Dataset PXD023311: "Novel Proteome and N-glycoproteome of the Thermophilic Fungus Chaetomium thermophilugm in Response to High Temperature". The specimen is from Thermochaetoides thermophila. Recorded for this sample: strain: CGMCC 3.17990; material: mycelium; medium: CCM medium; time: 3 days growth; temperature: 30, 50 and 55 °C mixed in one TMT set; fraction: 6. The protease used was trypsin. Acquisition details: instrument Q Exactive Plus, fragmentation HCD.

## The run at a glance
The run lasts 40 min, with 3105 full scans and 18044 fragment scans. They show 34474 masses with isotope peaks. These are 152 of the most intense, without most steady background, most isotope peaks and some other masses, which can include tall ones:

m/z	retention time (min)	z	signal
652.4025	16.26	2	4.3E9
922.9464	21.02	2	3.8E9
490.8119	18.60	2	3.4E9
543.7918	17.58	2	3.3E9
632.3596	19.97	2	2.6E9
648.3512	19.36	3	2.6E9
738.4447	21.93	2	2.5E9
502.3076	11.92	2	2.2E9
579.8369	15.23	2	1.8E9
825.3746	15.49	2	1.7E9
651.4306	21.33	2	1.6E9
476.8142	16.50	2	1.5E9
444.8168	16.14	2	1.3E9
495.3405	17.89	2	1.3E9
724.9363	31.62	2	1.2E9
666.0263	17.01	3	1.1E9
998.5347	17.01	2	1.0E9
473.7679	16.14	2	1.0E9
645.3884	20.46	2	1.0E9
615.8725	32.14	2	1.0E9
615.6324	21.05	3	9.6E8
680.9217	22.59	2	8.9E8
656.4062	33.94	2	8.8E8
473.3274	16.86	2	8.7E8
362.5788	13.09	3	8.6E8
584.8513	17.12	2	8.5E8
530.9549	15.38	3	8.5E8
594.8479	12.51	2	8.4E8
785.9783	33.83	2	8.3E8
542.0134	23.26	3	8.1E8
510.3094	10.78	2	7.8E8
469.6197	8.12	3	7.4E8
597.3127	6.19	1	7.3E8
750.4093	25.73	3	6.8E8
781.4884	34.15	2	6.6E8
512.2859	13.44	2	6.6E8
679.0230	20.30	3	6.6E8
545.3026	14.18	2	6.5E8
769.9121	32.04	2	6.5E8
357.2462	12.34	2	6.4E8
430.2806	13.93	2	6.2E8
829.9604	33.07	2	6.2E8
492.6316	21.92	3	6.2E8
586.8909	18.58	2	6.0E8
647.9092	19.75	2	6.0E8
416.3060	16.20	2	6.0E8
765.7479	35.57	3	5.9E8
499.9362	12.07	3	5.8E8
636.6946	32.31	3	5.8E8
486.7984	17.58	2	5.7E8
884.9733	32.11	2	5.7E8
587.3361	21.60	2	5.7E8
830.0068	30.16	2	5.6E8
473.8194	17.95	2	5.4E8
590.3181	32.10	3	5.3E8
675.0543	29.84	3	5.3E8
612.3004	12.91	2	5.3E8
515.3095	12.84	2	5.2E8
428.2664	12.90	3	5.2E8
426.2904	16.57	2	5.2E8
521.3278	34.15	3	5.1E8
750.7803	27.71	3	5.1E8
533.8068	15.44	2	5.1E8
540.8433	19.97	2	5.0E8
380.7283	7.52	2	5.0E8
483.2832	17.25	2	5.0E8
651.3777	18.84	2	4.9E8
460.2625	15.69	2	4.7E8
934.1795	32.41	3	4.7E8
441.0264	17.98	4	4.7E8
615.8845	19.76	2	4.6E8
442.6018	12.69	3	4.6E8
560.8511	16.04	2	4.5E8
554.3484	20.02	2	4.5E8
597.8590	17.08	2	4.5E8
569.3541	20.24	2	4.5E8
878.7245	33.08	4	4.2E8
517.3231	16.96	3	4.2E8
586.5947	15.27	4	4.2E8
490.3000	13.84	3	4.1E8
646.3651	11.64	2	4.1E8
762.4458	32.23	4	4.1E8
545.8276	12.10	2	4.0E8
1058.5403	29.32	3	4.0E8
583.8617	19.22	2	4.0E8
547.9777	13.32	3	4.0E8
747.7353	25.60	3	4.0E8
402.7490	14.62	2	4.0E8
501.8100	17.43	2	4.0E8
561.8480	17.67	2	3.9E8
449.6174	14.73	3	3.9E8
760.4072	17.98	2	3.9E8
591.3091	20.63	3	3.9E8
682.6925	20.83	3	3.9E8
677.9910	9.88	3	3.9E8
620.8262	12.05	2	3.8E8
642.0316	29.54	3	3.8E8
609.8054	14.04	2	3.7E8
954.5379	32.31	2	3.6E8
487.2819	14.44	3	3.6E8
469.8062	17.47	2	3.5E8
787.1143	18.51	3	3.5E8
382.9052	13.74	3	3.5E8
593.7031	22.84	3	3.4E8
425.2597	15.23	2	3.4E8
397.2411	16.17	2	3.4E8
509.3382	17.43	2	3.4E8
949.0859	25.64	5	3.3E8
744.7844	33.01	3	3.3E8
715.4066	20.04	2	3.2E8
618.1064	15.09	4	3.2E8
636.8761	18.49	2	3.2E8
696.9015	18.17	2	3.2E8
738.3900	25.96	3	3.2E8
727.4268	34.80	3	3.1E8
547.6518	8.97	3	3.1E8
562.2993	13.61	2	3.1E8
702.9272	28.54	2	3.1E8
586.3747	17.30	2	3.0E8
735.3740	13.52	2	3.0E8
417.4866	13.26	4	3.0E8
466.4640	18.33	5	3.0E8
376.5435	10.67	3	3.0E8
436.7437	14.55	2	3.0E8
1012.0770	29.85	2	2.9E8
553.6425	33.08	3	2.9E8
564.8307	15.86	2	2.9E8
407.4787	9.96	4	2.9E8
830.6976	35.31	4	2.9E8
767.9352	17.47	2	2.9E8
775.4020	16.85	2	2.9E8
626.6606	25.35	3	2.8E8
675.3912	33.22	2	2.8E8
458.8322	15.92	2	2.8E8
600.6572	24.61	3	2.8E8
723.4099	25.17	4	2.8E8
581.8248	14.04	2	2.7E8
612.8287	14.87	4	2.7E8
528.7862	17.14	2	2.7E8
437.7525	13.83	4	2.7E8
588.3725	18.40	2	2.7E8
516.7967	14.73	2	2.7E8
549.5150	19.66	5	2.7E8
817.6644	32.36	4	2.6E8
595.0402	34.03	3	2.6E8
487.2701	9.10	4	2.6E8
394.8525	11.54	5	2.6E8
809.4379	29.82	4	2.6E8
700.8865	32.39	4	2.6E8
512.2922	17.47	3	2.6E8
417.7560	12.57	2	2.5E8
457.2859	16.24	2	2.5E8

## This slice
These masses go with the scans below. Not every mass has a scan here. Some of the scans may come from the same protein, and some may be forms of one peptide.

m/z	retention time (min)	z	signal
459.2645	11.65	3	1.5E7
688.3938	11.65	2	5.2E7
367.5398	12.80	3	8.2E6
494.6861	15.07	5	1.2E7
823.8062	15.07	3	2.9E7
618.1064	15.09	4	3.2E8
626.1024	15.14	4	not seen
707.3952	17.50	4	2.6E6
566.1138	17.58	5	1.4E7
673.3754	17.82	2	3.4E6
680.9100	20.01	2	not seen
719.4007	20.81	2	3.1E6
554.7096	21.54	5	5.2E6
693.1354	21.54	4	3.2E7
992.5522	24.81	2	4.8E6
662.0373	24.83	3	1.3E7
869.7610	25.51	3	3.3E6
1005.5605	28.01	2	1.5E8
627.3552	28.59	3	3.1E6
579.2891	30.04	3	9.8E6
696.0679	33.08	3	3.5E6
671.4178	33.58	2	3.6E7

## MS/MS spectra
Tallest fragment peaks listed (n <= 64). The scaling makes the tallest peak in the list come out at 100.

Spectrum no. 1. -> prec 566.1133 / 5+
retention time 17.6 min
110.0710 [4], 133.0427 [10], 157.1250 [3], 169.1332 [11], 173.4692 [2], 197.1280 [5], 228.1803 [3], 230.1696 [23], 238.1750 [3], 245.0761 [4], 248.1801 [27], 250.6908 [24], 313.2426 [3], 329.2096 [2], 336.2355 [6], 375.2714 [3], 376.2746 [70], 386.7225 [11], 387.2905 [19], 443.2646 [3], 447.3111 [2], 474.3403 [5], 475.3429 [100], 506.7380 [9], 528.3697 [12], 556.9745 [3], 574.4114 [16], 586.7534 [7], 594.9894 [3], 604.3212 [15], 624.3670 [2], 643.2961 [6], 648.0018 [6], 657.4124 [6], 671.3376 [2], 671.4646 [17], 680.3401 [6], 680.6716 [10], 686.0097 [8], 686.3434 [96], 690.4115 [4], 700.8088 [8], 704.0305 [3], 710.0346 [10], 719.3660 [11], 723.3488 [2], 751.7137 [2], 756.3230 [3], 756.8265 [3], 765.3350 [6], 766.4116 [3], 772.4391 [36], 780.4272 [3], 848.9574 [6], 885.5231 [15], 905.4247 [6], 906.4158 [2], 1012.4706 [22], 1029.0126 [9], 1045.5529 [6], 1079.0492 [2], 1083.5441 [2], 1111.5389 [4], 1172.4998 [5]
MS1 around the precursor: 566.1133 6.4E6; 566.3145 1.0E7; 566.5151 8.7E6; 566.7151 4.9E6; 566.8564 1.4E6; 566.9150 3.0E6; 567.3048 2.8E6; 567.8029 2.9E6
Identified fragments: {"376.2746": "y(1) +K(+229.16)", "475.3429": "y(2) +V", "238.1750": "y(2)²⁺", "574.4114": "y(3) +V", "671.4646": "y(4) +P", "336.2355": "y(4)²⁺", "780.4272": "b(9)²⁺", "848.9574": "b(10)²⁺ +H", "604.3212": "b(11)³⁺ +N", "648.0018": "b(12)³⁺ +M", "1029.0126": "b(13)²⁺ +D", "686.3434": "b(13)³⁺", "719.3660": "b(14)³⁺ +V", "751.7137": "b(15)³⁺ +P", "169.1332": "internal VP-CO", "197.1280": "internal VP", "110.0710": "immonium H", "133.0427": "immonium C(cam)", "230.1696": "cleaved tag"}
Top hit: (+229.16)-K(+229.16)LED(+57.02)LC(+57.02)PSTHNMDVPVVK(+229.16) (confidence 30%); (+229.16)-K(+229.16)LE(+57.02)DLC(+57.02)PSTHNMDVPVVK(+229.16) (confidence 25%); (+229.16)-K(+229.16)LEDLC(+57.02)PSTH(+57.02)NMDVPVVK(+229.16) (confidence 15%)
Protein: Eukaryotic translation initiation factor 5A (CTHT_0029800, G0S8G5, Chaetomium thermophilum), if the peptide is right

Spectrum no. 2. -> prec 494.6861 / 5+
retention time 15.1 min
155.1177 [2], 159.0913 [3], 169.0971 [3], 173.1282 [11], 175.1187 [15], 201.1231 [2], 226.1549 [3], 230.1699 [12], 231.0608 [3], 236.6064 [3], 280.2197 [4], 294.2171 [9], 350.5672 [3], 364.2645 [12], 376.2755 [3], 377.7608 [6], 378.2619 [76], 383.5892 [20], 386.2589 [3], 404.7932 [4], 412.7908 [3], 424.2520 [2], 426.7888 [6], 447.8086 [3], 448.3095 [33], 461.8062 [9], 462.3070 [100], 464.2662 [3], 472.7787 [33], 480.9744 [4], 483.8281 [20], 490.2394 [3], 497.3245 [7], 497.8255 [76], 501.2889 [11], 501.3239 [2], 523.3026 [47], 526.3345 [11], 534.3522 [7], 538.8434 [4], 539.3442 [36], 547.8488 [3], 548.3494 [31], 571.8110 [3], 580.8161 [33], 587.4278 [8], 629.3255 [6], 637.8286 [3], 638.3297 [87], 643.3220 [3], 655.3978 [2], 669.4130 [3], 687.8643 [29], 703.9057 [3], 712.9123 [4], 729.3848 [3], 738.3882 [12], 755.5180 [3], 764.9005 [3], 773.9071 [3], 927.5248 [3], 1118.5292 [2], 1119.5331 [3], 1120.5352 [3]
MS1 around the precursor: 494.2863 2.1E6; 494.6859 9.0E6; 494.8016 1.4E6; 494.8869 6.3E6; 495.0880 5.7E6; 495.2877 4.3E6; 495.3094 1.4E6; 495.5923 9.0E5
Identified fragments: {"175.1187": "y(1) +R", "490.2394": "y(3) +WE", "424.2520": "y(4)²⁺ +K(+229.16)", "472.7787": "y(5)²⁺ +P", "523.3026": "y(6)²⁺ +T", "580.8161": "y(7)²⁺ +D", "638.3297": "y(8)²⁺ +D", "687.8643": "y(9)²⁺ +V", "738.3882": "y(10)²⁺ +T", "773.9071": "y(11)²⁺ +A", "587.4278": "b(1) +(+229.16)-K(+229.16)", "294.2171": "b(1)²⁺", "755.5180": "b(3) +PA", "378.2619": "b(3)²⁺", "426.7888": "b(4)²⁺ +P", "462.3070": "b(5)²⁺ +A", "497.8255": "b(6)²⁺ +A", "548.3494": "b(7)²⁺ +T", "655.3978": "b(9)²⁺ +VD", "712.9123": "b(10)²⁺ +D", "927.5248": "y(5)-NH3", "464.2662": "y(5)-NH3²⁺", "571.8110": "y(7)-H2O²⁺", "629.3255": "y(8)-H2O²⁺", "729.3848": "y(10)-H2O²⁺", "764.9005": "y(11)-H2O²⁺", "539.3442": "b(7)-H2O²⁺", "703.9057": "b(10)-H2O²⁺", "169.0971": "internal PA", "173.1282": "internal TV-CO", "201.1231": "internal TV", "231.0608": "internal DD", "159.0913": "immonium W", "230.1699": "cleaved tag"}
Top hit: (+229.16)-K(+229.16)PAPAATVDDTPK(+229.16)WER (confidence 99%)
Protein: Major facilitator superfamily (MFS) profile domain-containing protein (CTHT_0057310, G0SCI1, Chaetomium thermophilum)

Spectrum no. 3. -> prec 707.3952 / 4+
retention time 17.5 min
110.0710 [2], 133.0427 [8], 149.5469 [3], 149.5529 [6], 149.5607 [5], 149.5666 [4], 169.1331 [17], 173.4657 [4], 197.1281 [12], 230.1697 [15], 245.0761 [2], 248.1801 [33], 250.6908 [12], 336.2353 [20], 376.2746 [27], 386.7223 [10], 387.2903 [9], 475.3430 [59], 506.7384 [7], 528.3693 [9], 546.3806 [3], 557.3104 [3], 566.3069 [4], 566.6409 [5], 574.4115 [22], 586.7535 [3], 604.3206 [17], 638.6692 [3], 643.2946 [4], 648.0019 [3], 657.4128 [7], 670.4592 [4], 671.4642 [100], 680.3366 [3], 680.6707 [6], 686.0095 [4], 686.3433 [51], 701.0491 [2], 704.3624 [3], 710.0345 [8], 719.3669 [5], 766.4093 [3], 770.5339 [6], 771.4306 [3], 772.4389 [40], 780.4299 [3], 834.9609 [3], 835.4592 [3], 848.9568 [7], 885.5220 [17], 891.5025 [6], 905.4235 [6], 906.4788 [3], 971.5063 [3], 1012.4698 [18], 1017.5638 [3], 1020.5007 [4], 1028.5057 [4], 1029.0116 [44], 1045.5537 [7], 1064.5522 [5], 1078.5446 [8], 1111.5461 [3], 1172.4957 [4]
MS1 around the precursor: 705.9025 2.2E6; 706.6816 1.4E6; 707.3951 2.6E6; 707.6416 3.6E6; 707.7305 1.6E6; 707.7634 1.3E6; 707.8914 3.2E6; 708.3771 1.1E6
Identified fragments: {"376.2746": "y(1) +K(+229.16)", "475.3430": "y(2) +V", "574.4115": "y(3) +V", "671.4642": "y(4) +P", "336.2353": "y(4)²⁺", "770.5339": "y(5) +V", "780.4299": "b(9)²⁺", "848.9568": "b(10)²⁺ +H", "566.3069": "b(10)³⁺", "604.3206": "b(11)³⁺ +N", "971.5063": "b(12)²⁺ +M", "648.0019": "b(12)³⁺", "1029.0116": "b(13)²⁺ +D", "686.3433": "b(13)³⁺", "1078.5446": "b(14)²⁺ +V", "719.3669": "b(14)³⁺", "557.3104": "y(8)-NH3²⁺", "1020.5007": "b(13)-NH3²⁺", "169.1331": "internal VP-CO", "197.1281": "internal VP", "110.0710": "immonium H", "133.0427": "immonium C(cam)", "230.1697": "cleaved tag", "566.6409": "b(10)³⁺ iso1"}
Top hit: (+229.16)-K(+229.16)LED(+57.02)LC(+57.02)PSTHNMDVPVVK(+229.16) (confidence 15%); (+229.16)-K(+229.16)LE(+57.02)DLC(+57.02)PSTHNMDVPVVK(+229.16) (confidence 10%); (+229.16)-K(+229.16)LEDLC(+57.02)PSTH(+57.02)NMDVPVVK(+229.16) (confidence 10%)
Protein: Eukaryotic translation initiation factor 5A (CTHT_0029800, G0S8G5, Chaetomium thermophilum), if the peptide is right

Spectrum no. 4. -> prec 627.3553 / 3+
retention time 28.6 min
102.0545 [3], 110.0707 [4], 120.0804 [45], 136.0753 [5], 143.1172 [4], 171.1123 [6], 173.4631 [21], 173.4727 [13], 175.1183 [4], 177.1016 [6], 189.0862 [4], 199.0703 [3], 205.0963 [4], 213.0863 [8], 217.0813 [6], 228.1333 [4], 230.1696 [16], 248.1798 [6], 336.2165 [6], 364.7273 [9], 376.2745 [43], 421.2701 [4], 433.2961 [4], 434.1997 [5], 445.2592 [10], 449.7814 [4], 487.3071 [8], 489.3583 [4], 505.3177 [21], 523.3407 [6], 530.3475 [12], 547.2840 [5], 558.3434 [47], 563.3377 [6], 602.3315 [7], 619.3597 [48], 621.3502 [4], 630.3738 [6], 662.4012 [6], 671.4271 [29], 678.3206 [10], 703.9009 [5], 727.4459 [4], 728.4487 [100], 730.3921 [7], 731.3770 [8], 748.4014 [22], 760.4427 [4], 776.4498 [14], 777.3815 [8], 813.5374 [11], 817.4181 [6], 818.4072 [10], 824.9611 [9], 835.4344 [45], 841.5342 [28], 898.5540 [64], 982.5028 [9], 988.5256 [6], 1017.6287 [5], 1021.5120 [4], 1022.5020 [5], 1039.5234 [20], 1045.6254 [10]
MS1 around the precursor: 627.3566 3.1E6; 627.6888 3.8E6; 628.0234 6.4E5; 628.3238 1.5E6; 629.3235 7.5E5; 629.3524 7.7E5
Identified fragments: {"376.2745": "y(1) +K(+229.16)", "505.3177": "y(2) +E", "619.3597": "y(3) +N", "748.4014": "y(4) +E", "835.4344": "y(5) +S", "982.5028": "y(6) +F", "1039.5234": "y(7) +G", "445.2592": "b(3) +(+229.16)-GTG", "558.3434": "b(4) +I", "671.4271": "b(5) +L", "728.4487": "b(6) +G", "841.5342": "b(7) +L", "898.5540": "b(8) +G", "1045.6254": "b(9) +F", "487.3071": "y(2)-H2O", "602.3315": "y(3)-NH3", "730.3921": "y(4)-H2O", "731.3770": "y(4)-NH3", "817.4181": "y(5)-H2O", "818.4072": "y(5)-NH3", "1021.5120": "y(7)-H2O", "1022.5020": "y(7)-NH3", "530.3475": "a(4)", "813.5374": "a(7)", "1017.6287": "a(9)", "621.3502": "prec-H2O³⁺", "143.1172": "internal GI-CO", "171.1123": "internal GI", "177.1016": "internal GF-CO", "189.0862": "internal SE-CO", "199.0703": "internal SE-H2O", "205.0963": "internal GF", "217.0813": "internal SE", "228.1333": "internal GLG", "102.0545": "immonium E", "120.0804": "immonium F", "230.1696": "cleaved tag"}
Top hit: (+229.16)-GTGILGLGFSENEK(+229.16) (confidence 99%)
Protein: Peptidase A1 domain-containing protein (CTHT_0014100, G0S1M2, Chaetomium thermophilum)

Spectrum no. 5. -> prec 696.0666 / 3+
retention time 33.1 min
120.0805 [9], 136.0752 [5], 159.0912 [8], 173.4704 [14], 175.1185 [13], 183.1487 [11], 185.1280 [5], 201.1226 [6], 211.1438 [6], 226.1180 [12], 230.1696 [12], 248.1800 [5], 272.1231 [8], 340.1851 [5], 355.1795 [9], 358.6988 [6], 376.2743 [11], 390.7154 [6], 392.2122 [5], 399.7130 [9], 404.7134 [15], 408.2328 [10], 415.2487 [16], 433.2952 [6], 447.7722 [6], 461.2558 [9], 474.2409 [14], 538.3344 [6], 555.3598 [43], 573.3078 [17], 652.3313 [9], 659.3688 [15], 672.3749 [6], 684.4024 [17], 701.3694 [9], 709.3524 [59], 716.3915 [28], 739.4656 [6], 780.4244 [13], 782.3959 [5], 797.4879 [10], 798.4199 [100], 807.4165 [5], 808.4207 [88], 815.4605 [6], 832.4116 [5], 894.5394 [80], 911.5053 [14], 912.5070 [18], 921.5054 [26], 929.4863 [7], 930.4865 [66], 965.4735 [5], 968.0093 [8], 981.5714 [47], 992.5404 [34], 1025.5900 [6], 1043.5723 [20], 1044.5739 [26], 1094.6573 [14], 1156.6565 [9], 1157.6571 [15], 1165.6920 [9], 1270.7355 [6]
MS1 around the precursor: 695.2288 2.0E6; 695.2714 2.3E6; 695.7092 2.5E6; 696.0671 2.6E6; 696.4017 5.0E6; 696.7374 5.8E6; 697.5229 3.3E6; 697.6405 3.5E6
Identified fragments: {"175.1185": "y(1) +R", "555.3598": "y(5)", "684.4024": "y(6) +E", "797.4879": "y(7) +I", "894.5394": "y(8) +P", "447.7722": "y(8)²⁺", "981.5714": "y(9) +S", "1094.6573": "y(10) +L", "1165.6920": "y(11) +A", "652.3313": "b(3) +(+229.16)-MYQ", "709.3524": "b(4) +G", "808.4207": "b(5) +V", "921.5054": "b(6) +I", "992.5404": "b(7) +A", "538.3344": "y(5)-NH3", "780.4244": "a(5)", "183.1487": "internal PI-CO", "185.1280": "internal IA", "201.1226": "internal LS", "211.1438": "internal PI", "340.1851": "internal PIE", "136.0752": "immonium Y", "230.1696": "cleaved tag"}
Top hit: (+229.16)-MYQGVIALSPIEPGLIR (confidence 99%)
Protein: Uncharacterized protein (CTHT_0020530, G0S3C6, Chaetomium thermophilum)

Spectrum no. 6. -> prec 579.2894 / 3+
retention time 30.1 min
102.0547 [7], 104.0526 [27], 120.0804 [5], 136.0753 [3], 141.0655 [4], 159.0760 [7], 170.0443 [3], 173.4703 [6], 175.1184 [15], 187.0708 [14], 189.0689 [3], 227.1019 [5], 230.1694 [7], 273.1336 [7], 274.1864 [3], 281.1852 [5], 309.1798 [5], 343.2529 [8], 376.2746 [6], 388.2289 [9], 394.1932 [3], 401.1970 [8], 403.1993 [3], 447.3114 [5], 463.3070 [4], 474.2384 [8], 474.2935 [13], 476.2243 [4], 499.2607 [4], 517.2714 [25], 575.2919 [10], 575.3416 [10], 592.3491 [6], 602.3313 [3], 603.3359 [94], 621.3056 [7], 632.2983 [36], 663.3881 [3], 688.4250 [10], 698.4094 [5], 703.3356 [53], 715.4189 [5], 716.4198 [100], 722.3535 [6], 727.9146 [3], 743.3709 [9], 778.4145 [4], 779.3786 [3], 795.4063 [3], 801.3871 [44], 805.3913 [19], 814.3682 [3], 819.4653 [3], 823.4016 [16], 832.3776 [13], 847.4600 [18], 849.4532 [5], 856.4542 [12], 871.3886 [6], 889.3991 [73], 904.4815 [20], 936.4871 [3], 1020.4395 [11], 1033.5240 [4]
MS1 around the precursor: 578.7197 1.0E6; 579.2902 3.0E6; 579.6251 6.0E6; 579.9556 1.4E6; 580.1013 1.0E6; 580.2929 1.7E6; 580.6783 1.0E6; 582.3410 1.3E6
Identified fragments: {"175.1184": "y(1) +R", "274.1864": "y(2) +V", "388.2289": "y(3) +N", "517.2714": "y(4) +E", "632.2983": "y(5) +D", "703.3356": "y(6) +A", "832.3776": "y(7) +E", "889.3991": "y(8) +G", "1020.4395": "y(9) +M", "343.2529": "b(1) +(+229.16)-I", "474.2935": "b(2) +M", "603.3359": "b(3) +E", "716.4198": "b(4) +L", "847.4600": "b(5) +M", "904.4815": "b(6) +G", "1033.5240": "b(7) +E", "499.2607": "y(4)-H2O", "814.3682": "y(7)-H2O", "871.3886": "y(8)-H2O", "698.4094": "b(4)-H2O", "575.3416": "a(3)", "688.4250": "a(4)", "819.4653": "a(5)", "159.0760": "internal GE-CO", "187.0708": "internal GE", "189.0689": "internal MG", "102.0547": "immonium E", "104.0526": "immonium M", "230.1694": "cleaved tag"}
Top hit: (+229.16)-IMELMGEADENVR (confidence 99%)
Protein: Acylphosphatase-like domain-containing protein (CTHT_0009720, G0S0E4, Chaetomium thermophilum)
Looks chimeric with: (+229.16)-DEFTTLPEVWDR, 3+, precursor 579.63. Ions: b(2) 474.2384, y(3) 476.2243, y(4) 575.2919, b(3) 621.3056, b(4) 722.3535, y(6) 801.3871, b(5) 823.4016, b(6) 936.4871

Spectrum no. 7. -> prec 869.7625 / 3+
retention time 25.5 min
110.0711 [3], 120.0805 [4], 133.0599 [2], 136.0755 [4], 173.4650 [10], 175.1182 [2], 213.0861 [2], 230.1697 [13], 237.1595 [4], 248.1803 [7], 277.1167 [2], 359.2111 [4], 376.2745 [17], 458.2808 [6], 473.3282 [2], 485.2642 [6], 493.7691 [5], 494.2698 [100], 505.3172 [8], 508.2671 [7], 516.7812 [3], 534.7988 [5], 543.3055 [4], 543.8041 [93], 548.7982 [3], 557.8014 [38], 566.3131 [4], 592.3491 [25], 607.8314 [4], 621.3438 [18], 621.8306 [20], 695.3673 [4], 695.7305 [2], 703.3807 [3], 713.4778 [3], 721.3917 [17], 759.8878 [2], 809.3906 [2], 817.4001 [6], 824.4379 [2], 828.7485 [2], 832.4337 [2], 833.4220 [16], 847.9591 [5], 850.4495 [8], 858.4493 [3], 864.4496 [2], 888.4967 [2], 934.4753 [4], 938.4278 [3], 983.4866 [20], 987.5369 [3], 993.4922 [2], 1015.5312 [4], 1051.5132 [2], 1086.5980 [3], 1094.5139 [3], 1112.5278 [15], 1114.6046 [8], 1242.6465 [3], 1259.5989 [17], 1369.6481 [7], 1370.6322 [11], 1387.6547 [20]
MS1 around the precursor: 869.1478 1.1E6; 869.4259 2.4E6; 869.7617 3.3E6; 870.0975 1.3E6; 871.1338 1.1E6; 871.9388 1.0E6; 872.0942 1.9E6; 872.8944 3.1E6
Identified fragments: nothing assigned
Top hit: not identified

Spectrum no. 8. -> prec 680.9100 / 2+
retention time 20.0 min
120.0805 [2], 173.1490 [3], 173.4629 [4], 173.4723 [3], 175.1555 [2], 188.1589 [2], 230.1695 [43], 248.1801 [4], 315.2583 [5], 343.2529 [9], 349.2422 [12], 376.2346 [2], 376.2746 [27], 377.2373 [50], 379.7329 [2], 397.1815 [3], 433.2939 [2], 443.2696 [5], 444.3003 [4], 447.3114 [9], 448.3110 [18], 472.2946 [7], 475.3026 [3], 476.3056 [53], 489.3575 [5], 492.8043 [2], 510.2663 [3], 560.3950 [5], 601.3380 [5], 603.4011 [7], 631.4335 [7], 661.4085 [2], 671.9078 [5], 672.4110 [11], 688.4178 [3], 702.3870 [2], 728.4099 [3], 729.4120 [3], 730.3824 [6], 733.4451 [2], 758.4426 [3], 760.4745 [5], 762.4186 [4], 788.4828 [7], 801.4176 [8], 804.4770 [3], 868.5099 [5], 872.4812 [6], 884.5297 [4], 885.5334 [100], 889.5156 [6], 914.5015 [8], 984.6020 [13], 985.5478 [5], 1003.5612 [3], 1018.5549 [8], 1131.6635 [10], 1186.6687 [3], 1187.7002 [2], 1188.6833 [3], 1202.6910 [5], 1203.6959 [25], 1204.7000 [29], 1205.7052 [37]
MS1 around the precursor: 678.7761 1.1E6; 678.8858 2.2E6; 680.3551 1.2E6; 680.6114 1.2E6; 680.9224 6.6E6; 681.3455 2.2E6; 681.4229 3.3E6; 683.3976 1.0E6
Identified fragments: {"376.2746": "y(1) +K(+229.16)", "447.3114": "y(2) +A", "560.3950": "y(3) +L", "631.4335": "y(4) +A", "760.4745": "y(5) +E", "889.5156": "y(6) +E", "1018.5549": "y(7) +E", "343.2529": "b(1) +(+229.16)-L", "472.2946": "b(2) +E", "601.3380": "b(3) +E", "730.3824": "b(4) +E", "801.4176": "b(5) +A", "914.5015": "b(6) +L", "315.2583": "a(1)", "444.3003": "a(2)", "702.3870": "a(4)", "230.1695": "cleaved tag"}
Top hit: (+229.16)-LEEEALAK(+229.16) (confidence 90%)
Protein: Vacuolar protein sorting-associated protein 35 (CTHT_0035730, G0S709, Chaetomium thermophilum)
Looks chimeric with: (+229.16)-FVPGQNIK(+229.16), 2+, precursor 680.92. Ions: b(2) 476.3056, y(2) 489.3575, y(3) 603.4011, b(5) 758.4426, y(5) 788.4828, b(6) 872.4812, y(6) 885.5334, y(7) 984.6020

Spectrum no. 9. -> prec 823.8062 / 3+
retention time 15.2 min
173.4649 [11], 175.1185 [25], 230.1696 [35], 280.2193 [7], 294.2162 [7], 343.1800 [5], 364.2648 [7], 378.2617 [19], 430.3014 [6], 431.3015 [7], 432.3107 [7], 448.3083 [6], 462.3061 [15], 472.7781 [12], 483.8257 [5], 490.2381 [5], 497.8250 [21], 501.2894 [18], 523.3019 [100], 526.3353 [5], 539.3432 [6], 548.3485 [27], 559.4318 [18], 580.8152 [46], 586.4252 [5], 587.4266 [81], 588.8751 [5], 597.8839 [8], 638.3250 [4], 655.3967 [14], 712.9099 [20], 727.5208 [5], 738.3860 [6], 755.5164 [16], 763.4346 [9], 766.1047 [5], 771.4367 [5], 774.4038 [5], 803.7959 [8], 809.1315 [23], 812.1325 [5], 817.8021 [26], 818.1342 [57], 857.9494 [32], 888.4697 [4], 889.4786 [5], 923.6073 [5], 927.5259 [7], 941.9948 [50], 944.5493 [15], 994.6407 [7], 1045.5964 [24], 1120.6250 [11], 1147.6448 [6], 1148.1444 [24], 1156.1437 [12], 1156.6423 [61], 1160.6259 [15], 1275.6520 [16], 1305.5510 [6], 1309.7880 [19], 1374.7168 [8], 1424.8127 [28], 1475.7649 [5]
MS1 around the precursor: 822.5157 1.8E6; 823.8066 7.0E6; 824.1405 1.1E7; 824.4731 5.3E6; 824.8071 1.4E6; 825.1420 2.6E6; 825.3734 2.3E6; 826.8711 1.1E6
Same neutral mass as scan 2, at another charge and at about the same time. The peaks in common include scan 2's b(10)²⁺, y(1), y(3), y(5)²⁺, y(6)²⁺, y(7)²⁺, y(8)²⁺ and y(10)²⁺.
Identified fragments: {"175.1185": "y(1) +R", "490.2381": "y(3) +WE", "944.5493": "y(5) +PK(+229.16)", "472.7781": "y(5)²⁺", "1045.5964": "y(6) +T", "523.3019": "y(6)²⁺", "1160.6259": "y(7) +D", "580.8152": "y(7)²⁺", "1275.6520": "y(8) +D", "638.3250": "y(8)²⁺", "1374.7168": "y(9) +V", "1475.7649": "y(10) +T", "738.3860": "y(10)²⁺", "857.9494": "y(13)²⁺ +PAA", "941.9948": "y(15)²⁺ +PA", "587.4266": "b(1) +(+229.16)-K(+229.16)", "294.2162": "b(1)²⁺", "755.5164": "b(3) +PA", "378.2617": "b(3)²⁺", "923.6073": "b(5) +PA", "462.3061": "b(5)²⁺", "994.6407": "b(6) +A", "497.8250": "b(6)²⁺", "548.3485": "b(7)²⁺ +T", "597.8839": "b(8)²⁺ +V", "1309.7880": "b(9) +D", "655.3967": "b(9)²⁺", "1424.8127": "b(10) +D", "712.9099": "b(10)²⁺", "763.4346": "b(11)²⁺ +T", "1148.1444": "b(15)²⁺", "927.5259": "y(5)-NH3", "539.3432": "b(7)-H2O²⁺", "588.8751": "b(8)-H2O²⁺", "559.4318": "a(1)", "727.5208": "a(3)", "817.8021": "prec-H2O³⁺", "818.1342": "prec-NH3³⁺", "230.1696": "cleaved tag"}
Top hit: (+229.16)-K(+229.16)PAPAATVDDTPK(+229.16)WER (confidence 99%)
Protein: Major facilitator superfamily (MFS) profile domain-containing protein (CTHT_0057310, G0SCI1, Chaetomium thermophilum)

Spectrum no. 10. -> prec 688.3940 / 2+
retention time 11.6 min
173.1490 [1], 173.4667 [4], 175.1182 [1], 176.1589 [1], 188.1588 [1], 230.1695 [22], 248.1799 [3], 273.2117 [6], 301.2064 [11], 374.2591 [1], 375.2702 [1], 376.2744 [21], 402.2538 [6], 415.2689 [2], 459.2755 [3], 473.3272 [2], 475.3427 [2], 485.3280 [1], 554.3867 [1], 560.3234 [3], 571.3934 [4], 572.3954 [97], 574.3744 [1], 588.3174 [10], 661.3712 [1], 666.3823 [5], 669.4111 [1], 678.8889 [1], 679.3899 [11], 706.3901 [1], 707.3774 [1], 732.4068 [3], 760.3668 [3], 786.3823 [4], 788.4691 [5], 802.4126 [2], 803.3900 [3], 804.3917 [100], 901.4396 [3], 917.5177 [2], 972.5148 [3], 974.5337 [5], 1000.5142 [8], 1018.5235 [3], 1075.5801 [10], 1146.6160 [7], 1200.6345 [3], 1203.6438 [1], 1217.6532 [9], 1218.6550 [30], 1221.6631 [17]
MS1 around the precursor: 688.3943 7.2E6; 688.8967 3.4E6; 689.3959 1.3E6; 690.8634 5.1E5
Identified fragments: {"376.2744": "y(1) +K(+229.16)", "475.3427": "y(2) +V", "572.3954": "y(3) +P", "788.4691": "y(5) +TD", "917.5177": "y(6) +E", "974.5337": "y(7) +G", "1075.5801": "y(8) +T", "301.2064": "b(1) +(+229.16)-A", "402.2538": "b(2) +T", "459.2755": "b(3) +G", "588.3174": "b(4) +E", "804.3917": "b(6) +TD", "901.4396": "b(7) +P", "1000.5142": "b(8) +V", "554.3867": "y(3)-H2O", "669.4111": "y(4)-H2O", "786.3823": "b(6)-H2O", "273.2117": "a(1)", "374.2591": "a(2)", "560.3234": "a(4)", "972.5148": "a(8)", "679.3899": "prec-H2O²⁺", "230.1695": "cleaved tag"}
Top hit: (+229.16)-ATGETDPVK(+229.16) (confidence 99%)
Protein: hydroxyacylglutathione hydrolase (CTHT_0066070, G0SGE8, Chaetomium thermophilum)

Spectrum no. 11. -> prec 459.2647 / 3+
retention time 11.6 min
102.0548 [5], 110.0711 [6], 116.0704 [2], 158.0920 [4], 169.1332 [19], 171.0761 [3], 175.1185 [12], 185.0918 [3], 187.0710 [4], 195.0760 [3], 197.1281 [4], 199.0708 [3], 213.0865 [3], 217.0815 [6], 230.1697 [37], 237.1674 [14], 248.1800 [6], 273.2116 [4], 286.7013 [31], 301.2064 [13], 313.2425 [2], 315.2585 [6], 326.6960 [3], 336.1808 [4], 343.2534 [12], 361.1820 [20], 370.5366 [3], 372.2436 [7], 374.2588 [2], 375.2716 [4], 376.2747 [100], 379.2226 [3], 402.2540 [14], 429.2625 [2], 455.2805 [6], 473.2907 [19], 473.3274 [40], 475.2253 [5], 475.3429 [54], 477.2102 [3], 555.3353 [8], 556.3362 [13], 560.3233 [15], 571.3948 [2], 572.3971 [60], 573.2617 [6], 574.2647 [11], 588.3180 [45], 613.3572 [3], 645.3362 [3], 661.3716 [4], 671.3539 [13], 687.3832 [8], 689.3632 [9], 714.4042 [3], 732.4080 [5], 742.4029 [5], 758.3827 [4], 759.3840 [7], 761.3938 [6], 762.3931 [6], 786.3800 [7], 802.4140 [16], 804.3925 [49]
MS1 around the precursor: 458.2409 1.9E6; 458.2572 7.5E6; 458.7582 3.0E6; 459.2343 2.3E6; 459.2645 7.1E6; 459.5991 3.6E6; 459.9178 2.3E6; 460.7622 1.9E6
Same neutral mass as scan 10, in a different charge state and at about the same time. Recurring here: scan 10's b(1), b(2), b(4), b(6), y(1), y(2) and y(3).
Identified fragments: {"376.2747": "y(1) +K(+229.16)", "475.3429": "y(2) +V", "572.3971": "y(3) +P", "286.7013": "y(3)²⁺", "301.2064": "b(1) +(+229.16)-A", "402.2540": "b(2) +T", "588.3180": "b(4) +GE", "689.3632": "b(5) +T", "804.3925": "b(6) +D", "671.3539": "b(5)-H2O", "786.3800": "b(6)-H2O", "273.2116": "a(1)", "374.2588": "a(2)", "560.3233": "a(4)", "661.3716": "a(5)", "169.1332": "internal PV-CO", "185.0918": "internal DP-CO", "187.0710": "internal GE", "197.1281": "internal PV", "199.0708": "internal TD-H2O", "213.0865": "internal DP", "217.0815": "internal TD", "102.0548": "immonium E", "230.1697": "cleaved tag"}
Top hit: (+229.16)-ATGETDPVK(+229.16) (confidence 99%)
Protein: hydroxyacylglutathione hydrolase (CTHT_0066070, G0SGE8, Chaetomium thermophilum)

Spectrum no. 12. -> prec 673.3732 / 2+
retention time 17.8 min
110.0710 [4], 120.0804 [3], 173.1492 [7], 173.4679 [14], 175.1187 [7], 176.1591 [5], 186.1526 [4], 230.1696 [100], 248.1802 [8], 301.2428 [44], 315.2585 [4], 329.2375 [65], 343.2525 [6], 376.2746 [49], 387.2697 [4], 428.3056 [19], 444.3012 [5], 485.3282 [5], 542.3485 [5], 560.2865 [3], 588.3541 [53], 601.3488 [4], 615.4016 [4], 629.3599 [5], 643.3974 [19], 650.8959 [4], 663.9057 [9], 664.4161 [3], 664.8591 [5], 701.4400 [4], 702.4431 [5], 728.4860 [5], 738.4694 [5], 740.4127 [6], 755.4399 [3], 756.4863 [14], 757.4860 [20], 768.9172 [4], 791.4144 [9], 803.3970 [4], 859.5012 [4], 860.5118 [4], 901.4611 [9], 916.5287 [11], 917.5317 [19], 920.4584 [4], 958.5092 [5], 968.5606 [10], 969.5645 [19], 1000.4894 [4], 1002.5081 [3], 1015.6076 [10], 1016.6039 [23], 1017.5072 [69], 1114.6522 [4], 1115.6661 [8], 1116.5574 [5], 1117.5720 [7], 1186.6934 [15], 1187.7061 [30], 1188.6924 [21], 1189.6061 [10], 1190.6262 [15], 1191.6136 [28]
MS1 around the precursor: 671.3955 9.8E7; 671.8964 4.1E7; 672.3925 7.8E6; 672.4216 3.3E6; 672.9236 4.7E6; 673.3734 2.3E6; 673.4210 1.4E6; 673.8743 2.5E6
Identified fragments: {"175.1187": "y(1) +R", "791.4144": "y(8)", "920.4584": "y(9) +E", "1017.5072": "y(10) +P", "329.2375": "b(1) +(+229.16)-V", "740.4127": "b(5)", "958.5092": "b(7) +FA", "1000.4894": "y(10)-NH3", "301.2428": "a(1)", "664.8591": "prec-NH3²⁺", "120.0804": "immonium F", "230.1696": "cleaved tag"}
Top hit: (+229.16)-VPEGQFAGVGR (confidence 99%)
Protein: Uncharacterized protein (CTHT_0000440, G0RXU7, Chaetomium thermophilum)
Looks chimeric with: (+229.16)-VVGGTIPDK(+229.16), 2+, precursor 672.42. Ions: y(1) 376.2746, b(2) 428.3056, b(3) 485.3282, b(4) 542.3485, y(3) 588.3541, b(5) 643.3974, y(4) 701.4400, y(6) 859.5012, y(7) 916.5287, b(8) 968.5606

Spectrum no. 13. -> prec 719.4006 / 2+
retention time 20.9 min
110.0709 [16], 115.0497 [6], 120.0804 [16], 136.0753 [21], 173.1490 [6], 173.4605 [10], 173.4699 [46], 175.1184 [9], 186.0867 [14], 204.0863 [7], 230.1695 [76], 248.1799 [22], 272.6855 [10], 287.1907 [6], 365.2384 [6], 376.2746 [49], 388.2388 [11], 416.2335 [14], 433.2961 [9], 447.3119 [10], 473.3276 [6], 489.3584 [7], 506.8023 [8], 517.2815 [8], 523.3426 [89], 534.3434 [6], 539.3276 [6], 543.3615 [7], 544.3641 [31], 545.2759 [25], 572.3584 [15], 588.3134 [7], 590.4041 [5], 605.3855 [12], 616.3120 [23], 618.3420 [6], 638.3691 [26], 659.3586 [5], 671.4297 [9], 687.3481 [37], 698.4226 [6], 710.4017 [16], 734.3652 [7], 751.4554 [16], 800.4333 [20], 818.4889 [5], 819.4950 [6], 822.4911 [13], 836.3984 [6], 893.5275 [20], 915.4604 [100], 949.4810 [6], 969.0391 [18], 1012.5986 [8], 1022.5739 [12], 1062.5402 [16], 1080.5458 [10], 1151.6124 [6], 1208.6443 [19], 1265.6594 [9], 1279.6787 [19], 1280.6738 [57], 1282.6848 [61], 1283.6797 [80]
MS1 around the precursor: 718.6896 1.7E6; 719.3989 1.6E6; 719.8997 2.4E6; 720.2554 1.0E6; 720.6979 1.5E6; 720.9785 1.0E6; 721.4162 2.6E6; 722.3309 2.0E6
Identified fragments: {"376.2746": "y(1) +K(+229.16)", "523.3426": "y(2) +F", "638.3691": "y(3) +D", "751.4554": "y(4) +I", "822.4911": "y(5) +A", "893.5275": "y(6) +A", "1022.5739": "y(7) +E", "1151.6124": "y(8) +E", "287.1907": "b(1) +(+229.16)-G", "416.2335": "b(2) +E", "545.2759": "b(3) +E", "616.3120": "b(4) +A", "687.3481": "b(5) +A", "800.4333": "b(6) +I", "915.4604": "b(7) +D", "388.2388": "a(2)", "517.2815": "a(3)", "588.3134": "a(4)", "659.3586": "a(5)", "710.4017": "prec-H2O²⁺", "120.0804": "immonium F", "230.1695": "cleaved tag"}
Top hit: (+229.16)-GEEAAIDFK(+229.16) (confidence 99%)
Protein: Eukaryotic translation initiation factor 5A (CTHT_0029800, G0S8G5, Chaetomium thermophilum)

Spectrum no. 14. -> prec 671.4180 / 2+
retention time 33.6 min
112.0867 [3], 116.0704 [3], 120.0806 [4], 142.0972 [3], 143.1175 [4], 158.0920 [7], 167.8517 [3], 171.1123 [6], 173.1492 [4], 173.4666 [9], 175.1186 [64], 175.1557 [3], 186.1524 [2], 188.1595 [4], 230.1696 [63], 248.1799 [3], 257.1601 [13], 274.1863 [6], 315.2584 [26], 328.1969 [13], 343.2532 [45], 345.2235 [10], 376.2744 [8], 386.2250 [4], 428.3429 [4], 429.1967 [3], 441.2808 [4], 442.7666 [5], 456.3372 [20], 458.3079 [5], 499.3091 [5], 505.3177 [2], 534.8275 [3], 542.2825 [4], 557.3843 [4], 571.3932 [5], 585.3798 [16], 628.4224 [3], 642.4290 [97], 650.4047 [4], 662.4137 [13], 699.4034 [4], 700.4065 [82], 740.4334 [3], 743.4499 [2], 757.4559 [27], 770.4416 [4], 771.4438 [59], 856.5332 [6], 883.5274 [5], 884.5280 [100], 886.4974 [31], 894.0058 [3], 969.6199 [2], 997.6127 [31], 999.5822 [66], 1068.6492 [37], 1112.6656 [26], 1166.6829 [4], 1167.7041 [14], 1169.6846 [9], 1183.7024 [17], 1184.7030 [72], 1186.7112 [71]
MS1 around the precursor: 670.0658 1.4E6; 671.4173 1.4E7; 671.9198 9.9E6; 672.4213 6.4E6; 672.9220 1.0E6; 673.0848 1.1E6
Identified fragments: {"175.1186": "y(1) +R", "274.1863": "y(2) +V", "345.2235": "y(3) +A", "458.3079": "y(4) +I", "571.3932": "y(5) +L", "642.4290": "y(6) +A", "757.4559": "y(7) +D", "886.4974": "y(8) +E", "999.5822": "y(9) +L", "343.2532": "b(1) +(+229.16)-L", "456.3372": "b(2) +L", "585.3798": "b(3) +E", "700.4065": "b(4) +D", "771.4438": "b(5) +A", "884.5280": "b(6) +L", "997.6127": "b(7) +I", "1068.6492": "b(8) +A", "158.0920": "y(1)-NH3", "257.1601": "y(2)-NH3", "328.1969": "y(3)-NH3", "441.2808": "y(4)-NH3", "740.4334": "y(7)-NH3", "315.2584": "a(1)", "428.3429": "a(2)", "557.3843": "a(3)", "743.4499": "a(5)", "856.5332": "a(6)", "969.6199": "a(7)", "662.4137": "prec-H2O²⁺", "143.1175": "internal AV-CO", "171.1123": "internal AV", "429.1967": "internal LEDA", "112.0867": "immonium R-NH3", "230.1696": "cleaved tag"}
Top hit: (+229.16)-LLEDALIAVR (confidence 99%)
Protein: Vacuolar protein sorting-associated protein 35 (CTHT_0035730, G0S709, Chaetomium thermophilum)

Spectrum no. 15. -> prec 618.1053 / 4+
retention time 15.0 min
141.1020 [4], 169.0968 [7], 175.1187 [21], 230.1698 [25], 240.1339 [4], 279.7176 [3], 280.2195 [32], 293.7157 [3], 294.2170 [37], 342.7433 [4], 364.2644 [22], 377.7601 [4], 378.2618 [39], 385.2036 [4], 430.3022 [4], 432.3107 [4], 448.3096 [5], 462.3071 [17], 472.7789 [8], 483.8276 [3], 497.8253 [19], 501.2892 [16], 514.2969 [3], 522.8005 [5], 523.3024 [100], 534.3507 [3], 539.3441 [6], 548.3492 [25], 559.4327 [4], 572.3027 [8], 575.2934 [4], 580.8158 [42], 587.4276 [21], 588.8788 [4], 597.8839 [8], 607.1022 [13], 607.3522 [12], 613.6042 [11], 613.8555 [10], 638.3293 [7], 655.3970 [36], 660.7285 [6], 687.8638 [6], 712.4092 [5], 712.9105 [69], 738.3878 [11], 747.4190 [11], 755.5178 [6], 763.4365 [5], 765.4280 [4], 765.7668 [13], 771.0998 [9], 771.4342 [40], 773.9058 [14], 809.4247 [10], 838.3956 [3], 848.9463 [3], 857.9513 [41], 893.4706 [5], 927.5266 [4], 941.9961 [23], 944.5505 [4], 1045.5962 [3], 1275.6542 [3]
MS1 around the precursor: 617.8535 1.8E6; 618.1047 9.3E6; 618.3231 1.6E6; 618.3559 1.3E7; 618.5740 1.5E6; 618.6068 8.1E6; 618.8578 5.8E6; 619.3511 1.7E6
Same neutral mass as scan 2, at another charge and at about the same time. The peaks in common include that scan's y(1), y(5)²⁺, y(6)²⁺, y(7)²⁺, y(8)²⁺, y(9)²⁺, y(10)²⁺ and y(11)²⁺.
Identified fragments: {"175.1187": "y(1) +R", "944.5505": "y(5)", "472.7789": "y(5)²⁺", "1045.5962": "y(6) +T", "523.3024": "y(6)²⁺", "580.8158": "y(7)²⁺ +D", "1275.6542": "y(8) +D", "638.3293": "y(8)²⁺", "687.8638": "y(9)²⁺ +V", "738.3878": "y(10)²⁺ +T", "773.9058": "y(11)²⁺ +A", "809.4247": "y(12)²⁺ +A", "857.9513": "y(13)²⁺ +P", "572.3027": "y(13)³⁺", "893.4706": "y(14)²⁺ +A", "941.9961": "y(15)²⁺ +P", "587.4276": "b(1) +(+229.16)-K(+229.16)", "294.2170": "b(1)²⁺", "342.7433": "b(2)²⁺ +P", "755.5178": "b(3) +A", "378.2618": "b(3)²⁺", "462.3071": "b(5)²⁺ +PA", "497.8253": "b(6)²⁺ +A", "548.3492": "b(7)²⁺ +T", "597.8839": "b(8)²⁺ +V", "655.3970": "b(9)²⁺ +D", "712.9105": "b(10)²⁺ +D", "763.4365": "b(11)²⁺ +T", "660.7285": "b(13)³⁺ +PK(+229.16)", "765.7668": "b(15)³⁺ +WE", "927.5266": "y(5)-NH3", "514.2969": "y(6)-H2O²⁺", "848.9463": "y(13)-H2O²⁺", "539.3441": "b(7)-H2O²⁺", "588.8788": "b(8)-H2O²⁺", "559.4327": "a(1)", "613.6042": "prec-H2O⁴⁺", "613.8555": "prec-NH3⁴⁺", "141.1020": "internal PA-CO", "169.0968": "internal PA", "240.1339": "internal APA", "230.1698": "cleaved tag"}
Top hit: (+229.16)-K(+229.16)PAPAATVDDTPK(+229.16)WER (confidence 99%)
Protein: Major facilitator superfamily (MFS) profile domain-containing protein (CTHT_0057310, G0SCI1, Chaetomium thermophilum)

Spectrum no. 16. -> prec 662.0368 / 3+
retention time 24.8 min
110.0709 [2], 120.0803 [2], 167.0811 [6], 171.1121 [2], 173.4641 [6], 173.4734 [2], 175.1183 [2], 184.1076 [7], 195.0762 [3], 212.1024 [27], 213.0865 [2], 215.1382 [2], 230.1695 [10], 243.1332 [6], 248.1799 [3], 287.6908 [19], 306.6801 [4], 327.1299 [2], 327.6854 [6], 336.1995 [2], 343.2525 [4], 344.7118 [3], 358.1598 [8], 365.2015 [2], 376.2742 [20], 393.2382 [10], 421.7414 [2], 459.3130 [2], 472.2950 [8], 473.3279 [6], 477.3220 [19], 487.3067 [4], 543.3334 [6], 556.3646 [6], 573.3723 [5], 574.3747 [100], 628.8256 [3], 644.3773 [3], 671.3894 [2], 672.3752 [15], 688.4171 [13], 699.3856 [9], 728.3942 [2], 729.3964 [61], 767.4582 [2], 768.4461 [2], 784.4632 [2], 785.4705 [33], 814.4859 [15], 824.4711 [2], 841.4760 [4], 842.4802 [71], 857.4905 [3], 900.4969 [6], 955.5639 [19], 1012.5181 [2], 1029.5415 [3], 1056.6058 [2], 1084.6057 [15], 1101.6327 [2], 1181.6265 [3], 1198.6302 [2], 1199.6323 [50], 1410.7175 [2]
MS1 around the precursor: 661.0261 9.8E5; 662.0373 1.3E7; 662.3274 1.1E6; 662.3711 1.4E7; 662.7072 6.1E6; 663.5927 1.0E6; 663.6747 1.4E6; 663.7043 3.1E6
Identified fragments: {"376.2742": "y(1) +K(+229.16)", "477.3220": "y(2) +T", "574.3747": "y(3) +P", "287.6908": "y(3)²⁺", "688.4171": "y(4) +N", "344.7118": "y(4)²⁺", "785.4705": "y(5) +P", "393.2382": "y(5)²⁺", "900.4969": "y(6) +D", "1029.5415": "y(7) +E", "343.2525": "b(1) +(+229.16)-L", "472.2950": "b(2) +E", "543.3334": "b(3) +A", "672.3752": "b(4) +E", "729.3964": "b(5) +G", "842.4802": "b(6) +I", "955.5639": "b(7) +L", "1084.6057": "b(8) +E", "1199.6323": "b(9) +D", "1410.7175": "b(11) +PN", "459.3130": "y(2)-H2O", "556.3646": "y(3)-H2O", "671.3894": "y(4)-NH3", "336.1995": "y(4)-NH3²⁺", "767.4582": "y(5)-H2O", "768.4461": "y(5)-NH3", "1012.5181": "y(7)-NH3", "824.4711": "b(6)-H2O", "1181.6265": "b(9)-H2O", "644.3773": "a(4)", "814.4859": "a(6)", "1056.6058": "a(8)", "171.1121": "internal GI", "184.1076": "internal PN-CO", "212.1024": "internal PN", "213.0865": "internal DP", "215.1382": "internal LE-CO", "243.1332": "internal LE", "327.1299": "internal DPN", "358.1598": "internal LED", "230.1695": "cleaved tag"}
Top hit: (+229.16)-LEAEGILEDPNPTK(+229.16) (confidence 99%)
Protein: DNA replication ATP-dependent helicase/nuclease DNA2 (CTHT_0042860, G0SAN0, Chaetomium thermophilum)

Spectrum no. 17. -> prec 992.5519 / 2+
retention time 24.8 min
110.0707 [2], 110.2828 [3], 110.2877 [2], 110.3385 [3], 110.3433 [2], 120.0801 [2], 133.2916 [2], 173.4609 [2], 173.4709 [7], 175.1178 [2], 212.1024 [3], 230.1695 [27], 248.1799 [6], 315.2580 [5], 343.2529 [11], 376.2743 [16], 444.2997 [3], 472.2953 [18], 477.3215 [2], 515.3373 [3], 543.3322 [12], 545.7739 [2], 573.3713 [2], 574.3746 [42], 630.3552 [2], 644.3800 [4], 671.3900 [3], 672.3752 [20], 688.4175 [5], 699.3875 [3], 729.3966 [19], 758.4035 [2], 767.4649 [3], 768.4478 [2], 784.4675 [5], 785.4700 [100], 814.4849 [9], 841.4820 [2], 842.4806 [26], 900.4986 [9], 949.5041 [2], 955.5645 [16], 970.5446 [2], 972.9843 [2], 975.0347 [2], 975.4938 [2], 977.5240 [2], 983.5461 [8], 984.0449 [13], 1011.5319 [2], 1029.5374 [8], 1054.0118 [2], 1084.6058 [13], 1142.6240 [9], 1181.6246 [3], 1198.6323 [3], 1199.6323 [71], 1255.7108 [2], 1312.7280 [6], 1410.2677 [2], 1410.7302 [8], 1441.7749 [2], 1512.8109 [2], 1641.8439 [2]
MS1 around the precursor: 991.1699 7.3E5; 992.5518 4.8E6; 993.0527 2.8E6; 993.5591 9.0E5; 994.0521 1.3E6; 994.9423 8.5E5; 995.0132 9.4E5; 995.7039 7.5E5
The same neutral mass as scan 16, at another charge and at about the same time. Recurring here: scan 16's b(11), y(1), y(2), y(3), y(4), y(5), y(6) and y(7).
Identified fragments: {"376.2743": "y(1) +K(+229.16)", "477.3215": "y(2) +T", "574.3746": "y(3) +P", "688.4175": "y(4) +N", "785.4700": "y(5) +P", "900.4986": "y(6) +D", "1029.5374": "y(7) +E", "1142.6240": "y(8) +L", "1255.7108": "y(9) +I", "1312.7280": "y(10) +G", "1441.7749": "y(11) +E", "1512.8109": "y(12) +A", "1641.8439": "y(13) +E", "343.2529": "b(1) +(+229.16)-L", "472.2953": "b(2) +E", "543.3322": "b(3) +A", "672.3752": "b(4) +E", "729.3966": "b(5) +G", "842.4806": "b(6) +I", "955.5645": "b(7) +L", "1084.6058": "b(8) +E", "1199.6323": "b(9) +D", "1410.7302": "b(11) +PN", "671.3900": "y(4)-NH3", "767.4649": "y(5)-H2O", "768.4478": "y(5)-NH3", "1011.5319": "y(7)-H2O", "1181.6246": "b(9)-H2O", "315.2580": "a(1)", "444.2997": "a(2)", "515.3373": "a(3)", "644.3800": "a(4)", "814.4849": "a(6)", "983.5461": "prec-H2O²⁺", "984.0449": "prec-NH3²⁺", "212.1024": "internal PN", "230.1695": "cleaved tag"}
Top hit: (+229.16)-LEAEGILEDPNPTK(+229.16) (confidence 99%)
Protein: DNA replication ATP-dependent helicase/nuclease DNA2 (CTHT_0042860, G0SAN0, Chaetomium thermophilum)

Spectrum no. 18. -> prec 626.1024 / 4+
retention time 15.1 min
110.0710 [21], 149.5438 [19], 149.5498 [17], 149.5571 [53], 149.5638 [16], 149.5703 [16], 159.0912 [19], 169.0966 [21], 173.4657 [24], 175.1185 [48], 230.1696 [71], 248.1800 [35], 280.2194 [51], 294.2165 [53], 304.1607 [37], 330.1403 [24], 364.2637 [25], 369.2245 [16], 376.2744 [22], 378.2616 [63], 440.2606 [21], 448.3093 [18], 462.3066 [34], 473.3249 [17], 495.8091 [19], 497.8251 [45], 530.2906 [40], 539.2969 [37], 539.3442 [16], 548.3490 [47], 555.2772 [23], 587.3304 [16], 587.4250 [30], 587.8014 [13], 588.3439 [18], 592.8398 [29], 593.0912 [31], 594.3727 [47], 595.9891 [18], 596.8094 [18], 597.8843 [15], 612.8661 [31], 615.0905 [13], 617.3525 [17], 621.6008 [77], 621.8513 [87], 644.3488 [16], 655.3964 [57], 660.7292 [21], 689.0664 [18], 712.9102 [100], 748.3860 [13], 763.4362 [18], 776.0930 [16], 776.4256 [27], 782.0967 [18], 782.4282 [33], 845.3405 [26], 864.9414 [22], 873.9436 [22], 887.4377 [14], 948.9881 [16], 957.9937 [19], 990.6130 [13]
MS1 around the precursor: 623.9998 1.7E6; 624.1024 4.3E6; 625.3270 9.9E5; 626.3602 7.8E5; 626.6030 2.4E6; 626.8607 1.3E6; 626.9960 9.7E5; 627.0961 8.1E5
Relative to scan 9, this peptide measures about 31.98 Da heavier. The peaks in common include that scan's b(5)²⁺, b(6)²⁺, b(7)²⁺, b(8)²⁺, b(9)²⁺, b(10)²⁺, b(11)²⁺ and y(1). Shifted by that mass, divided by the ion's charge: scan 9's y(6)²⁺ to 539.2969, y(7)²⁺ to 596.8094, y(13)²⁺ to 873.9436, y(15)²⁺ to 957.9937.
Identified fragments: {"175.1185": "y(1) +R", "304.1607": "y(2) +E", "539.2969": "y(6)²⁺", "596.8094": "y(7)²⁺ +D", "873.9436": "y(13)²⁺", "957.9937": "y(15)²⁺ +PA", "587.4250": "b(1) +(+229.16)-K(+229.16)", "294.2165": "b(1)²⁺", "378.2616": "b(3)²⁺ +PA", "462.3066": "b(5)²⁺ +PA", "497.8251": "b(6)²⁺ +A", "548.3490": "b(7)²⁺ +T", "597.8843": "b(8)²⁺ +V", "655.3964": "b(9)²⁺ +D", "712.9102": "b(10)²⁺ +D", "763.4362": "b(11)²⁺ +T", "660.7292": "b(13)³⁺ +PK(+229.16)", "776.4256": "b(15)³⁺ +W(+31.99)E", "530.2906": "y(6)-H2O²⁺", "587.8014": "y(7)-H2O²⁺", "864.9414": "y(13)-H2O²⁺", "948.9881": "y(15)-H2O²⁺", "539.3442": "b(7)-H2O²⁺", "621.6008": "prec-H2O⁴⁺", "621.8513": "prec-NH3⁴⁺", "169.0966": "internal PA", "555.2772": "internal PAATVD", "159.0912": "immonium W", "230.1696": "cleaved tag"}
Top hit: (+229.16)-K(+229.16)PAPAATVDDTPK(+229.16)W(+31.99)ER (confidence 85%)
Protein: Major facilitator superfamily (MFS) profile domain-containing protein (CTHT_0057310, G0SCI1, Chaetomium thermophilum)

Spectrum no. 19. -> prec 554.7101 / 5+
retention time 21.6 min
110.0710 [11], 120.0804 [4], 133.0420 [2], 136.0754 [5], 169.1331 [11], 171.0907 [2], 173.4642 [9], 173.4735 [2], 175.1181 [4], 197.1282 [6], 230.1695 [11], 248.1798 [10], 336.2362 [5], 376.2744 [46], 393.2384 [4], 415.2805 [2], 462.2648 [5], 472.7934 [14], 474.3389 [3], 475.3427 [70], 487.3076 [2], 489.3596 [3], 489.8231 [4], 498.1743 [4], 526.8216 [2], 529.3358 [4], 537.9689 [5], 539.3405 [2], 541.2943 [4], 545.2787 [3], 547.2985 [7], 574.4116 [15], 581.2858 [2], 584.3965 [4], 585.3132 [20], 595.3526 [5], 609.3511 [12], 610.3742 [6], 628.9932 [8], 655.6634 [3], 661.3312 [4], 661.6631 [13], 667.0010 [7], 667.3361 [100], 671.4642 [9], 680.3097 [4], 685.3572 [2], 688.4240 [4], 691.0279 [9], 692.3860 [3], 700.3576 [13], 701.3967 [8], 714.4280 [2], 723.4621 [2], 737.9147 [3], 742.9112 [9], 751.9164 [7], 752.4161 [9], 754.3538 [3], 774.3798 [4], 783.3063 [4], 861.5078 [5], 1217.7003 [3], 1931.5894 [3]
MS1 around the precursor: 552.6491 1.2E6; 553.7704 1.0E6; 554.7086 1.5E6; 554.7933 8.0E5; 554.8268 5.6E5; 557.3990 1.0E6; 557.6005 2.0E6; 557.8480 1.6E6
Identified fragments: {"376.2744": "y(1) +K(+229.16)", "475.3427": "y(2) +V", "574.4116": "y(3) +V", "671.4642": "y(4) +P", "336.2362": "y(4)²⁺", "415.2805": "b(3)²⁺ +(+229.16)-K(+229.16)LE", "472.7934": "b(4)²⁺ +D", "529.3358": "b(5)²⁺ +L", "1217.7003": "b(6) +C(+57.02)", "609.3511": "b(6)²⁺", "701.3967": "b(8)²⁺ +PS", "751.9164": "b(9)²⁺ +T", "547.2985": "b(10)³⁺ +H", "585.3132": "b(11)³⁺ +N", "628.9932": "b(12)³⁺ +M", "667.3361": "b(13)³⁺ +D", "700.3576": "b(14)³⁺ +V", "692.3860": "b(8)-H2O²⁺", "742.9112": "b(9)-H2O²⁺", "169.1331": "internal VP-CO", "197.1282": "internal VP", "498.1743": "internal HNMD", "110.0710": "immonium H", "133.0420": "immonium C(cam)", "230.1695": "cleaved tag", "752.4161": "b(9)²⁺ iso1"}
Top hit: (+229.16)-K(+229.16)LEDLC(+57.02)PSTHNMDVPVVK(+229.16) (confidence 99%)
Protein: Eukaryotic translation initiation factor 5A (CTHT_0029800, G0S8G5, Chaetomium thermophilum)

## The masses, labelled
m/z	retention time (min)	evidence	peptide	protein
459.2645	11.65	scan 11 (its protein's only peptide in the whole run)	(+229.16)-ATGETDPVK(+229.16)	hydroxyacylglutathione hydrolase (G0SGE8) (rests on one peptide)
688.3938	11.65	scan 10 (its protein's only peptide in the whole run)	(+229.16)-ATGETDPVK(+229.16)	hydroxyacylglutathione hydrolase (G0SGE8) (rests on one peptide)
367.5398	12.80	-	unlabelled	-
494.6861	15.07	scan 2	(+229.16)-K(+229.16)PAPAATVDDTPK(+229.16)WER	Major facilitator superfamily (MFS) profile domain-containing protein (G0SCI1)
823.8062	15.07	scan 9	(+229.16)-K(+229.16)PAPAATVDDTPK(+229.16)WER	Major facilitator superfamily (MFS) profile domain-containing protein (G0SCI1)
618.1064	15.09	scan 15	(+229.16)-K(+229.16)PAPAATVDDTPK(+229.16)WER	Major facilitator superfamily (MFS) profile domain-containing protein (G0SCI1)
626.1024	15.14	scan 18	(+229.16)-K(+229.16)PAPAATVDDTPK(+229.16)W(+31.99)ER	Major facilitator superfamily (MFS) profile domain-containing protein (G0SCI1)
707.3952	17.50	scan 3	(+229.16)-K(+229.16)LED(+57.02)LC(+57.02)PSTHNMDVPVVK(+229.16) (only a guess)	Eukaryotic translation initiation factor 5A (G0S8G5), if the peptide is right
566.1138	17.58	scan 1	(+229.16)-K(+229.16)LED(+57.02)LC(+57.02)PSTHNMDVPVVK(+229.16) (only a guess)	Eukaryotic translation initiation factor 5A (G0S8G5), if the peptide is right
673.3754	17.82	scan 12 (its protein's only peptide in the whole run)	(+229.16)-VPEGQFAGVGR	Uncharacterized protein (G0RXU7) (rests on one peptide)
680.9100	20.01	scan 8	(+229.16)-LEEEALAK(+229.16)	Vacuolar protein sorting-associated protein 35 (G0S709)
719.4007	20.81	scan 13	(+229.16)-GEEAAIDFK(+229.16)	Eukaryotic translation initiation factor 5A (G0S8G5)
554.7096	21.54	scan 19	(+229.16)-K(+229.16)LEDLC(+57.02)PSTHNMDVPVVK(+229.16)	Eukaryotic translation initiation factor 5A (G0S8G5)
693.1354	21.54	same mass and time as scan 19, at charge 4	(+229.16)-K(+229.16)LEDLC(+57.02)PSTHNMDVPVVK(+229.16)	Eukaryotic translation initiation factor 5A (G0S8G5)
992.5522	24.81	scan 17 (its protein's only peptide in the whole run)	(+229.16)-LEAEGILEDPNPTK(+229.16)	DNA replication ATP-dependent helicase/nuclease DNA2 (G0SAN0) (rests on one peptide)
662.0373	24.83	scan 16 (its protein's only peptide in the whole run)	(+229.16)-LEAEGILEDPNPTK(+229.16)	DNA replication ATP-dependent helicase/nuclease DNA2 (G0SAN0) (rests on one peptide)
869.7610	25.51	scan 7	unlabelled	-
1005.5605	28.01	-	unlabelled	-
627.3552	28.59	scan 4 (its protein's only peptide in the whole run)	(+229.16)-GTGILGLGFSENEK(+229.16)	Peptidase A1 domain-containing protein (G0S1M2) (rests on one peptide)
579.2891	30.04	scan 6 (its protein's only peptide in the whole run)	(+229.16)-IMELMGEADENVR	Acylphosphatase-like domain-containing protein (G0S0E4) (rests on one peptide)
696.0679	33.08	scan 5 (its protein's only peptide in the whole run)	(+229.16)-MYQGVIALSPIEPGLIR	Uncharacterized protein (G0S3C6) (rests on one peptide)
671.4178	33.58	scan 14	(+229.16)-LLEDALIAVR	Vacuolar protein sorting-associated protein 35 (G0S709)

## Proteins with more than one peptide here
- Scans 8 and 14: 2 peptides of Vacuolar protein sorting-associated protein 35 (CTHT_0035730, G0S709, Chaetomium thermophilum). These scans cover residues 13-22 and 318-325 of its 869 residues.
- Scans 13 and 19: 2 peptides of Eukaryotic translation initiation factor 5A (CTHT_0029800, G0S8G5, Chaetomium thermophilum). These scans cover residues 72-89 and 147-155 of its 160 residues. Scans 1 and 3 may belong here too.